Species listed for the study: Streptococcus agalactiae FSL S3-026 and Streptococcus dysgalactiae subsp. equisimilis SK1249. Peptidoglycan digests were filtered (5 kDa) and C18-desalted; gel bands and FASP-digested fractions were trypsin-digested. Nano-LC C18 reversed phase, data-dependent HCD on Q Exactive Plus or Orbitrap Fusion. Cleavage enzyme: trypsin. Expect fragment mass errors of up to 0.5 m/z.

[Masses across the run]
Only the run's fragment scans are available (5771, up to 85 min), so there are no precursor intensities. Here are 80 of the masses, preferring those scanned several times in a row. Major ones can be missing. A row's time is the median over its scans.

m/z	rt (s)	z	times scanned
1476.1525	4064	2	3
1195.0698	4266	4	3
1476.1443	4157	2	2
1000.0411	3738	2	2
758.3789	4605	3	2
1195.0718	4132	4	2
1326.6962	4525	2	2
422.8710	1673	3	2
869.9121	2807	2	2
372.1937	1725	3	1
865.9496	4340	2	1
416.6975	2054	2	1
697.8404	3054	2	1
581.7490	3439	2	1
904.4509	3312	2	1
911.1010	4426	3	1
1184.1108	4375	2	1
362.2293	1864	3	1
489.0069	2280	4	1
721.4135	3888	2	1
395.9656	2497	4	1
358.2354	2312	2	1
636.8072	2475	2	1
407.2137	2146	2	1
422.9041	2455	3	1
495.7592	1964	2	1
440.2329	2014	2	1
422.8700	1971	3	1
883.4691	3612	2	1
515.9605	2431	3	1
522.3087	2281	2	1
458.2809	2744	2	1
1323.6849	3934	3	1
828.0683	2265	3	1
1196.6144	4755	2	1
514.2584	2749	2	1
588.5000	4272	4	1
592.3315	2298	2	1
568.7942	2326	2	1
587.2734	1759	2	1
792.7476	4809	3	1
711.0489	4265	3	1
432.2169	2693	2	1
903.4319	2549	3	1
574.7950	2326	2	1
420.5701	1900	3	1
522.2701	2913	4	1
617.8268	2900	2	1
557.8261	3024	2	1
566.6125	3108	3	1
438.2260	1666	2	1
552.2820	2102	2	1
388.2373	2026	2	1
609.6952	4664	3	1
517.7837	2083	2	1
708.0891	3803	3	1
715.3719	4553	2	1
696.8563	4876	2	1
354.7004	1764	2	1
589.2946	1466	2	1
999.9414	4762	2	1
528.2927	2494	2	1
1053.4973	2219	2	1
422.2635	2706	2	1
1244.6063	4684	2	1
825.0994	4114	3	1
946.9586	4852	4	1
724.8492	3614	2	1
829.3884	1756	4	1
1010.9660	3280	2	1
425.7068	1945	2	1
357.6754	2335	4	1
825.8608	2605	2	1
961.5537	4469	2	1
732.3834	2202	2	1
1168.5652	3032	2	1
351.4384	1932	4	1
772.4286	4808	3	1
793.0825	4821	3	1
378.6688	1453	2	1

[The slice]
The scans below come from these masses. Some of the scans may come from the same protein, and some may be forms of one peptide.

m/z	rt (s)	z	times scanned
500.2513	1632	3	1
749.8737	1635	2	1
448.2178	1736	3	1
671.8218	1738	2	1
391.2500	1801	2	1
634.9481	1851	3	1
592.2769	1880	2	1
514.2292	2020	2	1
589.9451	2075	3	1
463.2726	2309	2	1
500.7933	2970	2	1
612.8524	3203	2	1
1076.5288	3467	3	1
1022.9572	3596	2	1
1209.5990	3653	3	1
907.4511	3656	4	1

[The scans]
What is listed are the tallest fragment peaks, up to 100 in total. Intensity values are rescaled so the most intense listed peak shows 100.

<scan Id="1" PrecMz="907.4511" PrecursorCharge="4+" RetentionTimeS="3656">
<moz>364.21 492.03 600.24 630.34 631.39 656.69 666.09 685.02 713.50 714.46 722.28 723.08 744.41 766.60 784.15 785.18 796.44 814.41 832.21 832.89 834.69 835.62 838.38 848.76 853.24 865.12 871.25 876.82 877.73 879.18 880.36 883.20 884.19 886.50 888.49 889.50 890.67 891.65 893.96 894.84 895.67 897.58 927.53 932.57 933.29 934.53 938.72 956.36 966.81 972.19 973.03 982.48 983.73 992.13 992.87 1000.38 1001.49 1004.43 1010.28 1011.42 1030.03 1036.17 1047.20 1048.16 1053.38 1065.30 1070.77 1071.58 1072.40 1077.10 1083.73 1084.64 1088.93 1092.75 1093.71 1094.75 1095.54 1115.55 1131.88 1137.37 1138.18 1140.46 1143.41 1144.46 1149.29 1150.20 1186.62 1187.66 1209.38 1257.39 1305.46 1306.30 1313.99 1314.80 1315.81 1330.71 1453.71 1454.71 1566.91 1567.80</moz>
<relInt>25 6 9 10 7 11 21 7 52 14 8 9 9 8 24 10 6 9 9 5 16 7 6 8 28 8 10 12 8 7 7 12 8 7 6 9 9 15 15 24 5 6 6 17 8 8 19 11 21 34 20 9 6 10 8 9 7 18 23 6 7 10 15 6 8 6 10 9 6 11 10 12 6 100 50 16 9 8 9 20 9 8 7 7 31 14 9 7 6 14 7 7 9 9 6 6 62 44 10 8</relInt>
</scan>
Proposed peptide: VTQAAEITSVDNTINSDTVVSIGHTESINPDDGVK (confidence 0.90)
Source protein: Peptidase (WA04_05360, A0A837L028)
Marked peaks: 600.24 b6; 630.34 y6; 713.50 b7; 714.46 b7 isotope; 744.41 y7; 766.60 y22+++; 796.44 b8-H2O; 814.41 b8; 834.69 y16++; 880.36 b17++; 927.53 y9-NH3; 934.53 y18++; 938.72 y27+++; 972.19 y28+++; 982.48 b10-H2O; 992.13 y19++; 1000.38 b10; 1001.49 b10 isotope; 1030.03 b20++; 1092.75 y21++; 1115.55 b11; 1149.29 y22++; 1313.99 y25++; 1330.71 b13

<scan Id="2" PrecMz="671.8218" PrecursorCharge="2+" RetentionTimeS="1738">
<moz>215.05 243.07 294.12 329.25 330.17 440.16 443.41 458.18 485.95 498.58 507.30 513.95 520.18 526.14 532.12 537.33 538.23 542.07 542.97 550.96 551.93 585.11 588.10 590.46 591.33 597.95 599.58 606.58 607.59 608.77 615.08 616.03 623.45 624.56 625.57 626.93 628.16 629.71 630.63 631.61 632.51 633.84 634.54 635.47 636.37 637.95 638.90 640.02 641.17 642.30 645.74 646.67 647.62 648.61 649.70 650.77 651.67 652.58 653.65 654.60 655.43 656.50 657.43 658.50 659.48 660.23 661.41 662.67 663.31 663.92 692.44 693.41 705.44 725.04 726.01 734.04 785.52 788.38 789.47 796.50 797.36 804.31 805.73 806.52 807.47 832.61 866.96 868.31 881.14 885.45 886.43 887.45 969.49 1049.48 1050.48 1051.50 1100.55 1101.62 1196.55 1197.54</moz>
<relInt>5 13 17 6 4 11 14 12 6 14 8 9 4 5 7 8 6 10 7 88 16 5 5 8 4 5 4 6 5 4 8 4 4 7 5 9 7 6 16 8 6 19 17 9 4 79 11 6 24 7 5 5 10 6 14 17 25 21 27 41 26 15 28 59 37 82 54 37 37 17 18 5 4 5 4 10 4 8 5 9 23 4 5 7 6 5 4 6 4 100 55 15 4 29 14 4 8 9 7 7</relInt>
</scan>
Proposed peptide: LESQPHNNEFK (confidence 0.99)
Source protein: Peptidase (WA04_05360, A0A837L028)
Marked peaks: 215.05 a2; 243.07 b2; 294.12 y2; 440.16 b4-H2O; 443.41 y7++; 458.18 b4; 520.18 y4-NH3; 550.96 y9++; 662.67 p-H2O++; 692.44 b6; 693.41 b6 isotope; 788.38 y6; 806.52 b7; 885.45 y7; 886.43 y7 isotope; 1049.48 b9; 1050.48 b9 isotope; 1100.55 y9; 1196.55 b10

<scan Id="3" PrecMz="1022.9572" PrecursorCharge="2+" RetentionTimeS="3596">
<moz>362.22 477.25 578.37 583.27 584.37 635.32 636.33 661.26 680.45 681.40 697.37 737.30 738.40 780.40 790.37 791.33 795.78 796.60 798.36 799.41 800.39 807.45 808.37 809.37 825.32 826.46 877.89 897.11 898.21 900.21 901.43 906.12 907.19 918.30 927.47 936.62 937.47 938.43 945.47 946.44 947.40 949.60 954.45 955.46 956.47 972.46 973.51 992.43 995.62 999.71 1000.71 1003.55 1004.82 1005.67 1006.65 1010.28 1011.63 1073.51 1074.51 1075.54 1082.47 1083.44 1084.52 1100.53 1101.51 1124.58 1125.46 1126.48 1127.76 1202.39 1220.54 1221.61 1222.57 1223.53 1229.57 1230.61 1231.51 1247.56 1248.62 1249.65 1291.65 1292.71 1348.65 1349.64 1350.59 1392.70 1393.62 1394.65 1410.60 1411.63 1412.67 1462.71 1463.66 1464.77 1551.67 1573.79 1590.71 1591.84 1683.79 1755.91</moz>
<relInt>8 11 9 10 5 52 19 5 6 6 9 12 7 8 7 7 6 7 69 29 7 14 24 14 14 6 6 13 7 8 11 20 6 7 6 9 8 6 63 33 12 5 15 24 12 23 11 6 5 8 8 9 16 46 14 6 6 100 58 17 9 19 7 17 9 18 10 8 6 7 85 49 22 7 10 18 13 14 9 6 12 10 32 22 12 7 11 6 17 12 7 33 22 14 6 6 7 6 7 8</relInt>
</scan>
Proposed peptide: FSGYQNGAFGAFYGTDASGK (confidence 0.99)
Source protein: Peptidase (WA04_05360, A0A837L028)
Marked peaks: 362.22 y4; 477.25 y5; 578.37 y6; 583.27 b5; 635.32 y7; 636.33 y7 isotope; 697.37 b6; 737.30 b7-NH3; 738.40 b7-NH3 isotope; 780.40 y8-H2O; 798.36 y8; 799.41 y8 isotope; 807.45 b8-H2O; 808.37 b8-NH3; 809.37 b8-NH3 isotope; 825.32 b8; 826.46 b8 isotope; 897.11 y18-H2O++; 906.12 y18++; 927.47 y9-H2O; 945.47 y9; 946.44 y9 isotope; 949.60 y19++; 954.45 b9-H2O; 955.46 b9-NH3; 956.47 b9-NH3 isotope; 972.46 b9; 973.51 b9 isotope; 1073.51 y11; 1074.51 y11 isotope; 1082.47 b11-H2O; 1083.44 b11-NH3; 1084.52 b11-NH3 isotope; 1100.53 b11; 1101.51 b11 isotope; 1220.54 y12; 1221.61 y12 isotope; 1229.57 b12-H2O; 1230.61 b12-NH3; 1231.51 b12-NH3 isotope; 1247.56 b12; 1248.62 b12 isotope; 1291.65 y13; 1292.71 y13 isotope; 1348.65 y14; 1349.64 y14 isotope; 1392.70 b13-H2O; 1393.62 b13-NH3; 1394.65 b13-NH3 isotope; 1410.60 b13; 1411.63 b13 isotope; 1462.71 y15; 1463.66 y15 isotope; 1551.67 b15-NH3; 1573.79 y16-NH3; 1590.71 y16; 1591.84 y16 isotope; 1683.79 b16

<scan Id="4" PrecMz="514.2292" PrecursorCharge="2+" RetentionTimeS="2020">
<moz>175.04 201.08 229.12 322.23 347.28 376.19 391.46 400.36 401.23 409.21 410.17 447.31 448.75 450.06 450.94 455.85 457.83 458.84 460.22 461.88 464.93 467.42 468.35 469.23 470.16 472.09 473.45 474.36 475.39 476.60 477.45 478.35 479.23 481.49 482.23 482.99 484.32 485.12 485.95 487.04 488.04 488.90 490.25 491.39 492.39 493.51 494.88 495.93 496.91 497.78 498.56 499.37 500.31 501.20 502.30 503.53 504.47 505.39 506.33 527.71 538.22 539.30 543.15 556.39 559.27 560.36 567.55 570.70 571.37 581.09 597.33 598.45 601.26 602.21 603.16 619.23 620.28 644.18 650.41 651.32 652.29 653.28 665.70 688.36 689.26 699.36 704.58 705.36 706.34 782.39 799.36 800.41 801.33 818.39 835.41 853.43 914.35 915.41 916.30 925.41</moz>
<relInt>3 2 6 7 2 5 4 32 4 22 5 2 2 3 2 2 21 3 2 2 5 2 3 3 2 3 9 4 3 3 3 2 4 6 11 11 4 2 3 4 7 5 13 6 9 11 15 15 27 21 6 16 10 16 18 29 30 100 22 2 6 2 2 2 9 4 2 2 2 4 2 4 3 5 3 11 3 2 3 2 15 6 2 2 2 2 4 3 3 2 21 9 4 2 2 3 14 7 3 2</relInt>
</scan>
Proposed peptide: IDM[+15.9949]NESFR (confidence 0.99)
Source protein: Peptidase (WA04_05360, A0A837L028)
Marked peaks: 175.04 y1; 229.12 b2; 322.23 y2; 376.19 b3; 400.36 y6++; 409.21 y3; 410.17 y3 isotope; 457.83 y7++; 472.09 b4-H2O; 490.25 b4; 505.39 p-H2O++; 538.22 y4; 539.30 y4 isotope; 601.26 b5-H2O; 602.21 b5-NH3; 619.23 b5; 620.28 b5 isotope; 652.29 y5; 653.28 y5 isotope; 706.34 b6; 799.36 y6; 800.41 y6 isotope; 853.43 b7; 914.35 y7; 915.41 y7 isotope

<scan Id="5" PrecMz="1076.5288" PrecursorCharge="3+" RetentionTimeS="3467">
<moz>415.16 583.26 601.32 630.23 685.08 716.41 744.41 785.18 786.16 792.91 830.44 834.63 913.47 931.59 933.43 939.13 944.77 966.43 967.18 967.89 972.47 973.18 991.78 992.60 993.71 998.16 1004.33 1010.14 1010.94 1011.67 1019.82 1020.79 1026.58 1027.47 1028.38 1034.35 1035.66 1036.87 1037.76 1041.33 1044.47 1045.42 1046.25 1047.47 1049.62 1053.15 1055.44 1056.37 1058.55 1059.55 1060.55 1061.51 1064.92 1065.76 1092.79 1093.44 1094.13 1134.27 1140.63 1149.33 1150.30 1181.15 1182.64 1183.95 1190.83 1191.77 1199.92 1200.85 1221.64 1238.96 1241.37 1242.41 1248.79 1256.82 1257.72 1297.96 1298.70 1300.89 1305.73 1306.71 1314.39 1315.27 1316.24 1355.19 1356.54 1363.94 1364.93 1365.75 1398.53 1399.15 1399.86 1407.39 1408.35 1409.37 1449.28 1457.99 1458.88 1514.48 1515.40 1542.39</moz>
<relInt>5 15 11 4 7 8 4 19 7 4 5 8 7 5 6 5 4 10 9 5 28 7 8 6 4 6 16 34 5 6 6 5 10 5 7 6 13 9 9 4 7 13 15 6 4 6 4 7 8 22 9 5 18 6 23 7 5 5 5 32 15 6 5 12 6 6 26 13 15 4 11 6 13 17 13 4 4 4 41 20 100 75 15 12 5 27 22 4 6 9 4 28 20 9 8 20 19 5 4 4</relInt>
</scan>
Compared with scan 1, this peptide measures about 399.21 Da lighter. Shared peaks include scan 1's y6, y7, y16++, y21++, y22++, y25++ and y28+++. Moved by the same mass: that scan's b8 to 415.16 (b4 here), b10 to 601.32 (b6 here), b11 to 716.41 (b7 here), b13 to 931.59 (b9 here).
Proposed peptide: AEITSVDNTINSDTVVSIGHTESINPDDGVK (confidence 0.99)
Source protein: Peptidase (WA04_05360, A0A837L028)
Marked peaks: 415.16 b4; 583.26 b6-H2O; 601.32 b6; 630.23 y6; 716.41 b7; 744.41 y7; 785.18 y15++; 834.63 y16++; 913.47 b9-H2O; 931.59 b9; 972.47 y28+++; 1010.14 y29+++; 1026.58 b10-H2O or y20-H2O++; 1035.66 y20++; 1044.47 b10; 1092.79 y21++; 1149.33 y22++; 1199.92 y23++; 1256.82 y24++; 1314.39 y25++; 1363.94 y26++; 1407.39 y27++; 1457.99 y28++; 1514.48 y29++

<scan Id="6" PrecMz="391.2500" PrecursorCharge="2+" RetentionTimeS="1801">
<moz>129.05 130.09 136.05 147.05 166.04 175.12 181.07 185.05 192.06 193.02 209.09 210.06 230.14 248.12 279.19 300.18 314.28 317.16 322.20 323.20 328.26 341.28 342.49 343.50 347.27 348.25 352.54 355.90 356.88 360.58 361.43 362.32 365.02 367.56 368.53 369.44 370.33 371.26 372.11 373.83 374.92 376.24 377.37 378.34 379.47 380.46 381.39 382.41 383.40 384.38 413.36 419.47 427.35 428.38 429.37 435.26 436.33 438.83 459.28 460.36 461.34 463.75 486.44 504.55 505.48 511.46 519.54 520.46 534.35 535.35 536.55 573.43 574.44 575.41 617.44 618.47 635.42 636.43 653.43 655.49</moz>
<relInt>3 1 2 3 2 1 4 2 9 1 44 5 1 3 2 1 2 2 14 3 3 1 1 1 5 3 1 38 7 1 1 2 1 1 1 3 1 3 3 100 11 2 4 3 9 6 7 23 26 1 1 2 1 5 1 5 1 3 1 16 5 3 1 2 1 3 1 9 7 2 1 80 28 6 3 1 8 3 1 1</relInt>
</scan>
Proposed peptide: AHLIVTK (confidence 0.99)
Source protein: Peptidase (WA04_05360, A0A837L028)
Marked peaks: 147.05 y1; 181.07 a2; 192.06 b2-NH3; 209.09 b2; 248.12 y2; 322.20 b3; 347.27 y3; 355.90 y6++; 382.41 p-H2O++; 435.26 b4; 436.33 b4 isotope; 460.36 y4; 461.34 y4 isotope; 534.35 b5; 535.35 b5 isotope; 573.43 y5; 574.44 y5 isotope; 617.44 b6-H2O; 618.47 b6-H2O isotope; 635.42 b6; 636.43 b6 isotope

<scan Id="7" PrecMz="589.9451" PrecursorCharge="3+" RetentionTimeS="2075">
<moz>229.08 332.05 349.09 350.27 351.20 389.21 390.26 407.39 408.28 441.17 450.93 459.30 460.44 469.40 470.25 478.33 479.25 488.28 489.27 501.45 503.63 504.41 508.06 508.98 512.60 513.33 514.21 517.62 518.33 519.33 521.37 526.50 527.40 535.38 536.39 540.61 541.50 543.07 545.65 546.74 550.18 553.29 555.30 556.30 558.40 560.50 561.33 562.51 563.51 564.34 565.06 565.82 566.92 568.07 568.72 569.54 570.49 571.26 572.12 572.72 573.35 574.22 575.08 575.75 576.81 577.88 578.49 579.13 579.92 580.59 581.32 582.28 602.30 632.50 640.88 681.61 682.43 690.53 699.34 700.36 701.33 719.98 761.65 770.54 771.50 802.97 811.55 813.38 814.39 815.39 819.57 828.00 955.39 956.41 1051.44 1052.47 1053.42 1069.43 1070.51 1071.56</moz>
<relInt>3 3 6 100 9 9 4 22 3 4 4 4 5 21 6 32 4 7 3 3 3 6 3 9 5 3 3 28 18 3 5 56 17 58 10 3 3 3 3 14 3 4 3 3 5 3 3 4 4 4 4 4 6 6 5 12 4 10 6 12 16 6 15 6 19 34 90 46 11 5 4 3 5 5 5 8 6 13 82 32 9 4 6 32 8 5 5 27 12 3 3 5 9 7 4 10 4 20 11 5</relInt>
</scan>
Proposed peptide: LDTWHNTSNPNVNQK (confidence 0.90)
Source protein: Peptidase (WA04_05360, A0A837L028)
Marked peaks: 229.08 b2; 350.27 y6++; 389.21 y3; 407.39 y7++; 469.40 b8-H2O++; 478.33 b8++; 488.28 y4; 489.27 y4 isotope; 526.50 b9-H2O++; 535.38 b9++; 575.08 b10-H2O++ or b10-NH3++; 602.30 y5; 690.53 b12++; 699.34 y6; 700.36 y6 isotope; 770.54 y13++; 813.38 y7; 814.39 y7 isotope; 955.39 b8; 956.41 b8 isotope; 1069.43 b9; 1070.51 b9 isotope

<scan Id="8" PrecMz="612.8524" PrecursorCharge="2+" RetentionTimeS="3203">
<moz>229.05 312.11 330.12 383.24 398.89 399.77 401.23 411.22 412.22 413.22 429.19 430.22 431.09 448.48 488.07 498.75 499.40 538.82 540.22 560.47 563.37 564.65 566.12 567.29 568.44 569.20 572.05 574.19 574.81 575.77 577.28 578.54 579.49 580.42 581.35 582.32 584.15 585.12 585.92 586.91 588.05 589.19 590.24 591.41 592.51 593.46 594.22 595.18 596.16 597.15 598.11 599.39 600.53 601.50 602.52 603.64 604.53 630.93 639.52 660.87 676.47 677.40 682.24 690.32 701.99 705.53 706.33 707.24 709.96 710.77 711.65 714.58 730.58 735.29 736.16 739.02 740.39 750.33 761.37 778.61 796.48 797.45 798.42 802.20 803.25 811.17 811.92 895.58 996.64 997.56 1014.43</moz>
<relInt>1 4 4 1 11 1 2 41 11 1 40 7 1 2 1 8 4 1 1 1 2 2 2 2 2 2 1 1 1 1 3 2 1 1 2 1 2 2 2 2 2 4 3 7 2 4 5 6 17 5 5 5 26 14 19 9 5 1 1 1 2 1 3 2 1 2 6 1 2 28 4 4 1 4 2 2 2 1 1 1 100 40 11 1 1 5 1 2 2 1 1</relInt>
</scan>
Proposed peptide: DITVPPVNTIR (confidence 0.90)
Source protein: Peptidase (WA04_05360, A0A837L028)
Marked peaks: 312.11 b3-H2O; 330.12 b3; 398.89 y7++; 411.22 b4-H2O; 412.22 b4-H2O isotope; 429.19 b4; 430.22 b4 isotope; 498.75 y9++; 602.52 y5; 603.64 y5 isotope; 796.48 y7; 797.45 y7 isotope; 996.64 y9; 997.56 y9 isotope

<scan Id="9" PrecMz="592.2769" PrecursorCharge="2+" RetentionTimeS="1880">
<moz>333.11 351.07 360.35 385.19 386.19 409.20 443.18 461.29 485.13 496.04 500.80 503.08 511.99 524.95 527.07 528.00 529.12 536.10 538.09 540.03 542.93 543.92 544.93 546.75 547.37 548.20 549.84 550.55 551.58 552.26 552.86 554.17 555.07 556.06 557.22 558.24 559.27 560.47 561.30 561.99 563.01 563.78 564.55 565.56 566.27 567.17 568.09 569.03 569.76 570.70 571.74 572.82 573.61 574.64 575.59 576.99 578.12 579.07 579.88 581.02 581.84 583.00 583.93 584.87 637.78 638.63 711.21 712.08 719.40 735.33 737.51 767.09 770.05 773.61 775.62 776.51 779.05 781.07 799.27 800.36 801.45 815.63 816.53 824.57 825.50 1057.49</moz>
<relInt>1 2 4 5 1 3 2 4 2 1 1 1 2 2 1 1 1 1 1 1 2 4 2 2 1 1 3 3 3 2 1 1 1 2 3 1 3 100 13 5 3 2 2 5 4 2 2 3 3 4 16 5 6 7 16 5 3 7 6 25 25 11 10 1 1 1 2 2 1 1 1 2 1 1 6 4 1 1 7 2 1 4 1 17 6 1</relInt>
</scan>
Relative to scan 4, the neutral mass is about 156.10 Da heavier. Shared peaks include scan 4's y3 and y6. Moved by the same mass: that scan's b2 to 385.19 (b3 here).
Proposed peptide: RIDM[+15.9949]NESFR (confidence 0.85)
Source protein: Peptidase (WA04_05360, A0A837L028)
Marked peaks: 385.19 b3; 386.19 b3 isotope; 409.20 y3; 799.27 y6; 800.36 y6 isotope

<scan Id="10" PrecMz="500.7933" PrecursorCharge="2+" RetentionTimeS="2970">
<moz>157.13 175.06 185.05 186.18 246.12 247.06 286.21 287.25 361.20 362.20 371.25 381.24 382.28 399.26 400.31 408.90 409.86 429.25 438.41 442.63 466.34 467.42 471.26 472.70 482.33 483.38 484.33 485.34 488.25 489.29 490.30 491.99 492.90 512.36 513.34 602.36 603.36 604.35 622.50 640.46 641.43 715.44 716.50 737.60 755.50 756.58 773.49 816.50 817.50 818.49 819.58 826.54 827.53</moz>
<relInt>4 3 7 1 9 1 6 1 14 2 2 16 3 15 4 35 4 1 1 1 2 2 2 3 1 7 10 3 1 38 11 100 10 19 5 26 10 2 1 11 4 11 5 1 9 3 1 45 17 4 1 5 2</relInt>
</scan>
Proposed peptide: AITLLQDAR (confidence 0.99)
Source protein: Peptidase (WA04_05360, A0A837L028)
Marked peaks: 175.06 y1; 185.05 b2; 246.12 y2; 286.21 b3; 361.20 y3; 362.20 y3 isotope; 371.25 a4; 381.24 b4-H2O; 399.26 b4; 400.31 b4 isotope; 408.90 y7++; 484.33 a5; 489.29 y4; 490.30 y4 isotope; 491.99 p-H2O++; 512.36 b5; 513.34 b5 isotope; 602.36 y5; 603.36 y5 isotope; 640.46 b6; 641.43 b6 isotope; 715.44 y6; 716.50 y6 isotope; 755.50 b7; 756.58 b7 isotope; 816.50 y7; 817.50 y7 isotope; 826.54 b8; 827.53 b8 isotope

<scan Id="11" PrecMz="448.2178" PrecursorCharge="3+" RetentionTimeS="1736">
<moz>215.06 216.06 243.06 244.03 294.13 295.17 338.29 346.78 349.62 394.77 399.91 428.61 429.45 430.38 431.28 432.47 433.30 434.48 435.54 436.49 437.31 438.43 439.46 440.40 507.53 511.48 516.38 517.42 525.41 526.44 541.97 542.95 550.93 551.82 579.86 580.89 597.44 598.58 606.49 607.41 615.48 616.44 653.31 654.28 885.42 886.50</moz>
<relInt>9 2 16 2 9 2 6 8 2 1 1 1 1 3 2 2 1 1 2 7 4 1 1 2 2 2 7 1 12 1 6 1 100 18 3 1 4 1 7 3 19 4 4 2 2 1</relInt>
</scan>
The same neutral mass as scan 2, in a different charge state and at about the same time. The peaks in common include that scan's b2, y2 and y9++.
Proposed peptide: LESQPHNNEFK (confidence 0.99)
Source protein: Peptidase (WA04_05360, A0A837L028)
Marked peaks: 215.06 a2; 243.06 b2; 294.13 y2; 346.78 b6++; 507.53 y8++; 516.38 b9-H2O++; 525.41 b9++; 550.93 y9++; 615.48 y10++

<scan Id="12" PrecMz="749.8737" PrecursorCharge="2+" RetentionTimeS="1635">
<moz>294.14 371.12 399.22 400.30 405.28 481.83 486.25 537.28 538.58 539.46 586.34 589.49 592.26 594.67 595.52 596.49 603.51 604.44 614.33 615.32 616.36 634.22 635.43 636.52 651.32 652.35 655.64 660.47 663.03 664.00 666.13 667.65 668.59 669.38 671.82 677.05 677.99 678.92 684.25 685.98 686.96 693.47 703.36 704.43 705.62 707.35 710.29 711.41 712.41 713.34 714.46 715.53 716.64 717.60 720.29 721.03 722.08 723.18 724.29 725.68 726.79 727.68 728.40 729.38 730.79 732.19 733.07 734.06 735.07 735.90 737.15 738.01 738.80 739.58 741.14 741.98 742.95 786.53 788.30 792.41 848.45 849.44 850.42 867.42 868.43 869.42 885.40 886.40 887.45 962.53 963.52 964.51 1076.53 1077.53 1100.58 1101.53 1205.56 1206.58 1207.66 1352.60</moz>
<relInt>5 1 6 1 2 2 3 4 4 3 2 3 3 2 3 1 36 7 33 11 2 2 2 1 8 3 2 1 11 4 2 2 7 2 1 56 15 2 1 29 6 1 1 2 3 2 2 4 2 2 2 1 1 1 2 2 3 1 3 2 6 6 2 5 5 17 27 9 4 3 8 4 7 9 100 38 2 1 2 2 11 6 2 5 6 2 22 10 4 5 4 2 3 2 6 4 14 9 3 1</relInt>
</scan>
Compared with scan 11, the neutral mass is about 156.10 Da heavier. Recurring here: scan 11's y2. Shifted by that mass, divided by the ion's charge: scan 11's b2 to 399.22 (b3 here), b9++ to 603.51 (b10++ here).
Proposed peptide: RLESQPHNNEFK (confidence 0.99)
Source protein: Peptidase (WA04_05360, A0A837L028)
Marked peaks: 294.14 y2; 399.22 b3; 400.30 b3 isotope; 486.25 b4; 537.28 y4; 586.34 a5; 603.51 b10++; 614.33 b5; 651.32 y5; 652.35 y5 isotope; 663.03 y11-H2O++; 677.05 b11++; 711.41 b6; 712.41 b6 isotope; 741.14 p-H2O++; 848.45 b7; 849.44 b7 isotope; 867.42 y7-H2O; 868.43 y7-NH3; 869.42 y7-NH3 isotope; 885.40 y7; 886.40 y7 isotope; 962.53 b8; 963.52 b8 isotope; 1076.53 b9; 1077.53 b9 isotope; 1100.58 y9; 1101.53 y9 isotope; 1205.56 b10; 1206.58 b10 isotope

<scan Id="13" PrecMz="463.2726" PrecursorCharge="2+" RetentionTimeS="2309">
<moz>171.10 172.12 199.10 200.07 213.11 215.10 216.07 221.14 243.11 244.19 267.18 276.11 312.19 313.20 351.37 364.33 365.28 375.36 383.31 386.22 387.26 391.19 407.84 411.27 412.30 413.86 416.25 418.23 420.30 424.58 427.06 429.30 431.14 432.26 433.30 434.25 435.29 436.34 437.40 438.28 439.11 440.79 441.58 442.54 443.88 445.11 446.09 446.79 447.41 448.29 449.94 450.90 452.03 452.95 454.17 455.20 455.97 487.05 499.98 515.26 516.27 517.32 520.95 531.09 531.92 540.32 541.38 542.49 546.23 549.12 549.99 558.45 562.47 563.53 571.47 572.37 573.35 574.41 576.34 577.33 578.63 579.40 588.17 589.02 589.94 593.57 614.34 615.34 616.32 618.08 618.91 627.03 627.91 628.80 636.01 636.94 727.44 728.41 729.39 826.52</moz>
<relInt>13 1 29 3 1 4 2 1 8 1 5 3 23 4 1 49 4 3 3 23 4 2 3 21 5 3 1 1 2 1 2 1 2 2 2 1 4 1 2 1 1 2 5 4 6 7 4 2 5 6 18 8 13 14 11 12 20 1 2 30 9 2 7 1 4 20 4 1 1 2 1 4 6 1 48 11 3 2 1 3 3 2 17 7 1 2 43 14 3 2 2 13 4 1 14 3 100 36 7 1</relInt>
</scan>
Proposed peptide: VVIVEPNR (confidence 0.90)
Source protein: DUF4314 domain-containing protein (C4618_02605, A0A0H1KPC4)
Marked peaks: 171.10 a2; 199.10 b2; 312.19 b3; 364.33 y6++; 383.31 a4; 386.22 y3; 387.26 y3 isotope; 411.27 b4; 412.30 b4 isotope; 515.26 y4; 516.27 y4 isotope; 540.32 b5; 541.38 b5 isotope; 614.34 y5; 615.34 y5 isotope; 727.44 y6; 728.41 y6 isotope

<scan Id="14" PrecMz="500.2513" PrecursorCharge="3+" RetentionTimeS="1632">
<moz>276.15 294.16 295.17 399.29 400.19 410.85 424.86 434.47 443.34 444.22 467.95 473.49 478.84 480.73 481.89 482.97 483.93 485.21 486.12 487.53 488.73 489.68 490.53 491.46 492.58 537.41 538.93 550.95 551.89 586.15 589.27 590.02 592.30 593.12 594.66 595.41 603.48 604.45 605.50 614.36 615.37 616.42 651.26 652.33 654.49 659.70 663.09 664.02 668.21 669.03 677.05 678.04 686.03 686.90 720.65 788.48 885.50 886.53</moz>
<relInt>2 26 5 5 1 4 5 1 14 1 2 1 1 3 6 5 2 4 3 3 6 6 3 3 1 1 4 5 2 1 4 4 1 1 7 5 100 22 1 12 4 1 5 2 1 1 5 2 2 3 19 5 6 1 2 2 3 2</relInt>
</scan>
The same neutral mass as scan 12, in a different charge state and at about the same time. Shared peaks include scan 12's b3, b5, b10++, b11++, y2, y5 and y7.
Proposed peptide: RLESQPHNNEFK (confidence 0.99)
Source protein: Peptidase (WA04_05360, A0A837L028)
Marked peaks: 276.15 y2-H2O; 294.16 y2; 399.29 b3; 400.19 b3 isotope; 424.86 b7++; 443.34 y7++; 481.89 b8++; 538.93 b9++; 550.95 y9++; 603.48 b10++; 614.36 b5; 651.26 y5; 652.33 y5 isotope; 677.05 b11++; 885.50 y7; 886.53 y7 isotope

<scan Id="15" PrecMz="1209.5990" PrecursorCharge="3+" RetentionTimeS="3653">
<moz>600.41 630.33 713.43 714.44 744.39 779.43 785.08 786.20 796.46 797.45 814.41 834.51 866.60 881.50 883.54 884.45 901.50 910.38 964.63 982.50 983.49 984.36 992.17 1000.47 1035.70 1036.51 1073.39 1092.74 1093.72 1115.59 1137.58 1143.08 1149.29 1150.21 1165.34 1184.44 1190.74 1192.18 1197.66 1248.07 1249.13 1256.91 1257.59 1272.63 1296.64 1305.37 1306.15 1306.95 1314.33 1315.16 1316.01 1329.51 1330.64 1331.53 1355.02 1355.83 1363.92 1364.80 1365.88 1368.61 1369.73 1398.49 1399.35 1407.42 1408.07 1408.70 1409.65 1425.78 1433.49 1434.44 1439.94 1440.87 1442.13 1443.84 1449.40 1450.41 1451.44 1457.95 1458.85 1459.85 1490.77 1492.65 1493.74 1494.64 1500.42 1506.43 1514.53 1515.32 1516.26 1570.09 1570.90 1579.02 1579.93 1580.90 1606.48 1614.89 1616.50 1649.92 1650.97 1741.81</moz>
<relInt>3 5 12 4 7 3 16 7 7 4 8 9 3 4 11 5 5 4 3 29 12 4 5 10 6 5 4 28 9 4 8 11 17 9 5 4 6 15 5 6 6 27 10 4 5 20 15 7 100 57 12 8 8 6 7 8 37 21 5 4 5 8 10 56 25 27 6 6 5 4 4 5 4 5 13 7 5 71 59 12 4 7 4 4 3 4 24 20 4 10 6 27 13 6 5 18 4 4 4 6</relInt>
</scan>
The same neutral mass as scan 1, in a different charge state and at about the same time. Recurring here: scan 1's b11, y6, y7, y16++, y19++, y21++, y22++ and y25++.
Proposed peptide: VTQAAEITSVDNTINSDTVVSIGHTESINPDDGVK (confidence 0.99)
Source protein: Peptidase (WA04_05360, A0A837L028)
Marked peaks: 600.41 b6; 630.33 y6; 713.43 b7; 714.44 b7 isotope; 744.39 y7; 785.08 y15++; 796.46 b8-H2O; 814.41 b8; 834.51 y16++; 883.54 b9-H2O; 901.50 b9; 982.50 b10-H2O; 983.49 b10-H2O isotope; 992.17 y19++; 1000.47 b10; 1035.70 y20++; 1092.74 y21++; 1115.59 b11; 1143.08 y33+++; 1149.29 y22++; 1256.91 y24++; 1314.33 y25++; 1363.92 y26++; 1368.61 y13; 1407.42 y27++; 1425.78 b14-H2O; 1443.84 b14; 1457.95 y28++; 1514.53 y29++; 1579.02 y30++

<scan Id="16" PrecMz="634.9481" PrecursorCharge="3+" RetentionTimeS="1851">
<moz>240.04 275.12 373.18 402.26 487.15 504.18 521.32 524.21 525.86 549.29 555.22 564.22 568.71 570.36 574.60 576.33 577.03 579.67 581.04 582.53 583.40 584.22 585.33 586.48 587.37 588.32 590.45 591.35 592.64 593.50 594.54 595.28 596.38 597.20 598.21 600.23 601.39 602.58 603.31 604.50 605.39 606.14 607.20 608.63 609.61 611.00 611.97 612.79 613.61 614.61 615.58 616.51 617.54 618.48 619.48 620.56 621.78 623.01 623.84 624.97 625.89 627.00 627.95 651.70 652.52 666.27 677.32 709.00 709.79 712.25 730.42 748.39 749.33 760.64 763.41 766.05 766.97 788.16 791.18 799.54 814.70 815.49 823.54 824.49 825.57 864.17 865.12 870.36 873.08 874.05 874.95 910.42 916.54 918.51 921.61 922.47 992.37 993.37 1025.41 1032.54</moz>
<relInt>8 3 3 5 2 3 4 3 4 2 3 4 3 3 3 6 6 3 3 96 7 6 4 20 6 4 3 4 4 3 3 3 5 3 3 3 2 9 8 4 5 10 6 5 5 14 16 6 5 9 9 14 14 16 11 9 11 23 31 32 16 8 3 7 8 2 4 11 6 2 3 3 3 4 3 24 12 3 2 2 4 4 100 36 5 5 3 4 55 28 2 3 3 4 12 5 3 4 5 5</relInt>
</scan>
Proposed peptide: ASVDNNMGSEVSGEHQNK (confidence 0.99)
Source protein: Peptidase (WA04_05360, A0A837L028)
Marked peaks: 240.04 b3-H2O; 373.18 b4; 487.15 b5; 582.53 y16+++; 586.48 y11++; 624.97 b13++; 709.00 y13++; 712.25 y6; 766.05 y14++; 823.54 y15++; 873.08 y16++

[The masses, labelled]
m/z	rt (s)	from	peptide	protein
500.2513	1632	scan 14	RLESQPHNNEFK	Peptidase (A0A837L028)
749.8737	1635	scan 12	RLESQPHNNEFK	Peptidase (A0A837L028)
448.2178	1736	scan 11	LESQPHNNEFK	Peptidase (A0A837L028)
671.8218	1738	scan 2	LESQPHNNEFK	Peptidase (A0A837L028)
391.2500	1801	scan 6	AHLIVTK	Peptidase (A0A837L028)
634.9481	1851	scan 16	ASVDNNMGSEVSGEHQNK	Peptidase (A0A837L028)
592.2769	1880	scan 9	RIDM[+15.9949]NESFR	Peptidase (A0A837L028)
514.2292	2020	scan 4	IDM[+15.9949]NESFR	Peptidase (A0A837L028)
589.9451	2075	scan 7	LDTWHNTSNPNVNQK	Peptidase (A0A837L028)
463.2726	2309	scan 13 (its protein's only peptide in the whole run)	VVIVEPNR	DUF4314 domain-containing protein (A0A0H1KPC4) (rests on one peptide)
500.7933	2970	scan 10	AITLLQDAR	Peptidase (A0A837L028)
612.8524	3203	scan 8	DITVPPVNTIR	Peptidase (A0A837L028)
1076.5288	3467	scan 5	AEITSVDNTINSDTVVSIGHTESINPDDGVK	Peptidase (A0A837L028)
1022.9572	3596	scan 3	FSGYQNGAFGAFYGTDASGK	Peptidase (A0A837L028)
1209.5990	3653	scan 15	VTQAAEITSVDNTINSDTVVSIGHTESINPDDGVK	Peptidase (A0A837L028)
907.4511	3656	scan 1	VTQAAEITSVDNTINSDTVVSIGHTESINPDDGVK	Peptidase (A0A837L028)

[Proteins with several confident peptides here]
- Scans 1, 2, 3, 4, 5, 6, 7, 8, 9, 10, 11, 12, 14, 15 and 16: 12 peptides of Peptidase (WA04_05360, A0A837L028). These scans cover residues 57-91, 122-132, 144-161, 225-231, 270-278, 335-349 and 356-396 of its 737 residues.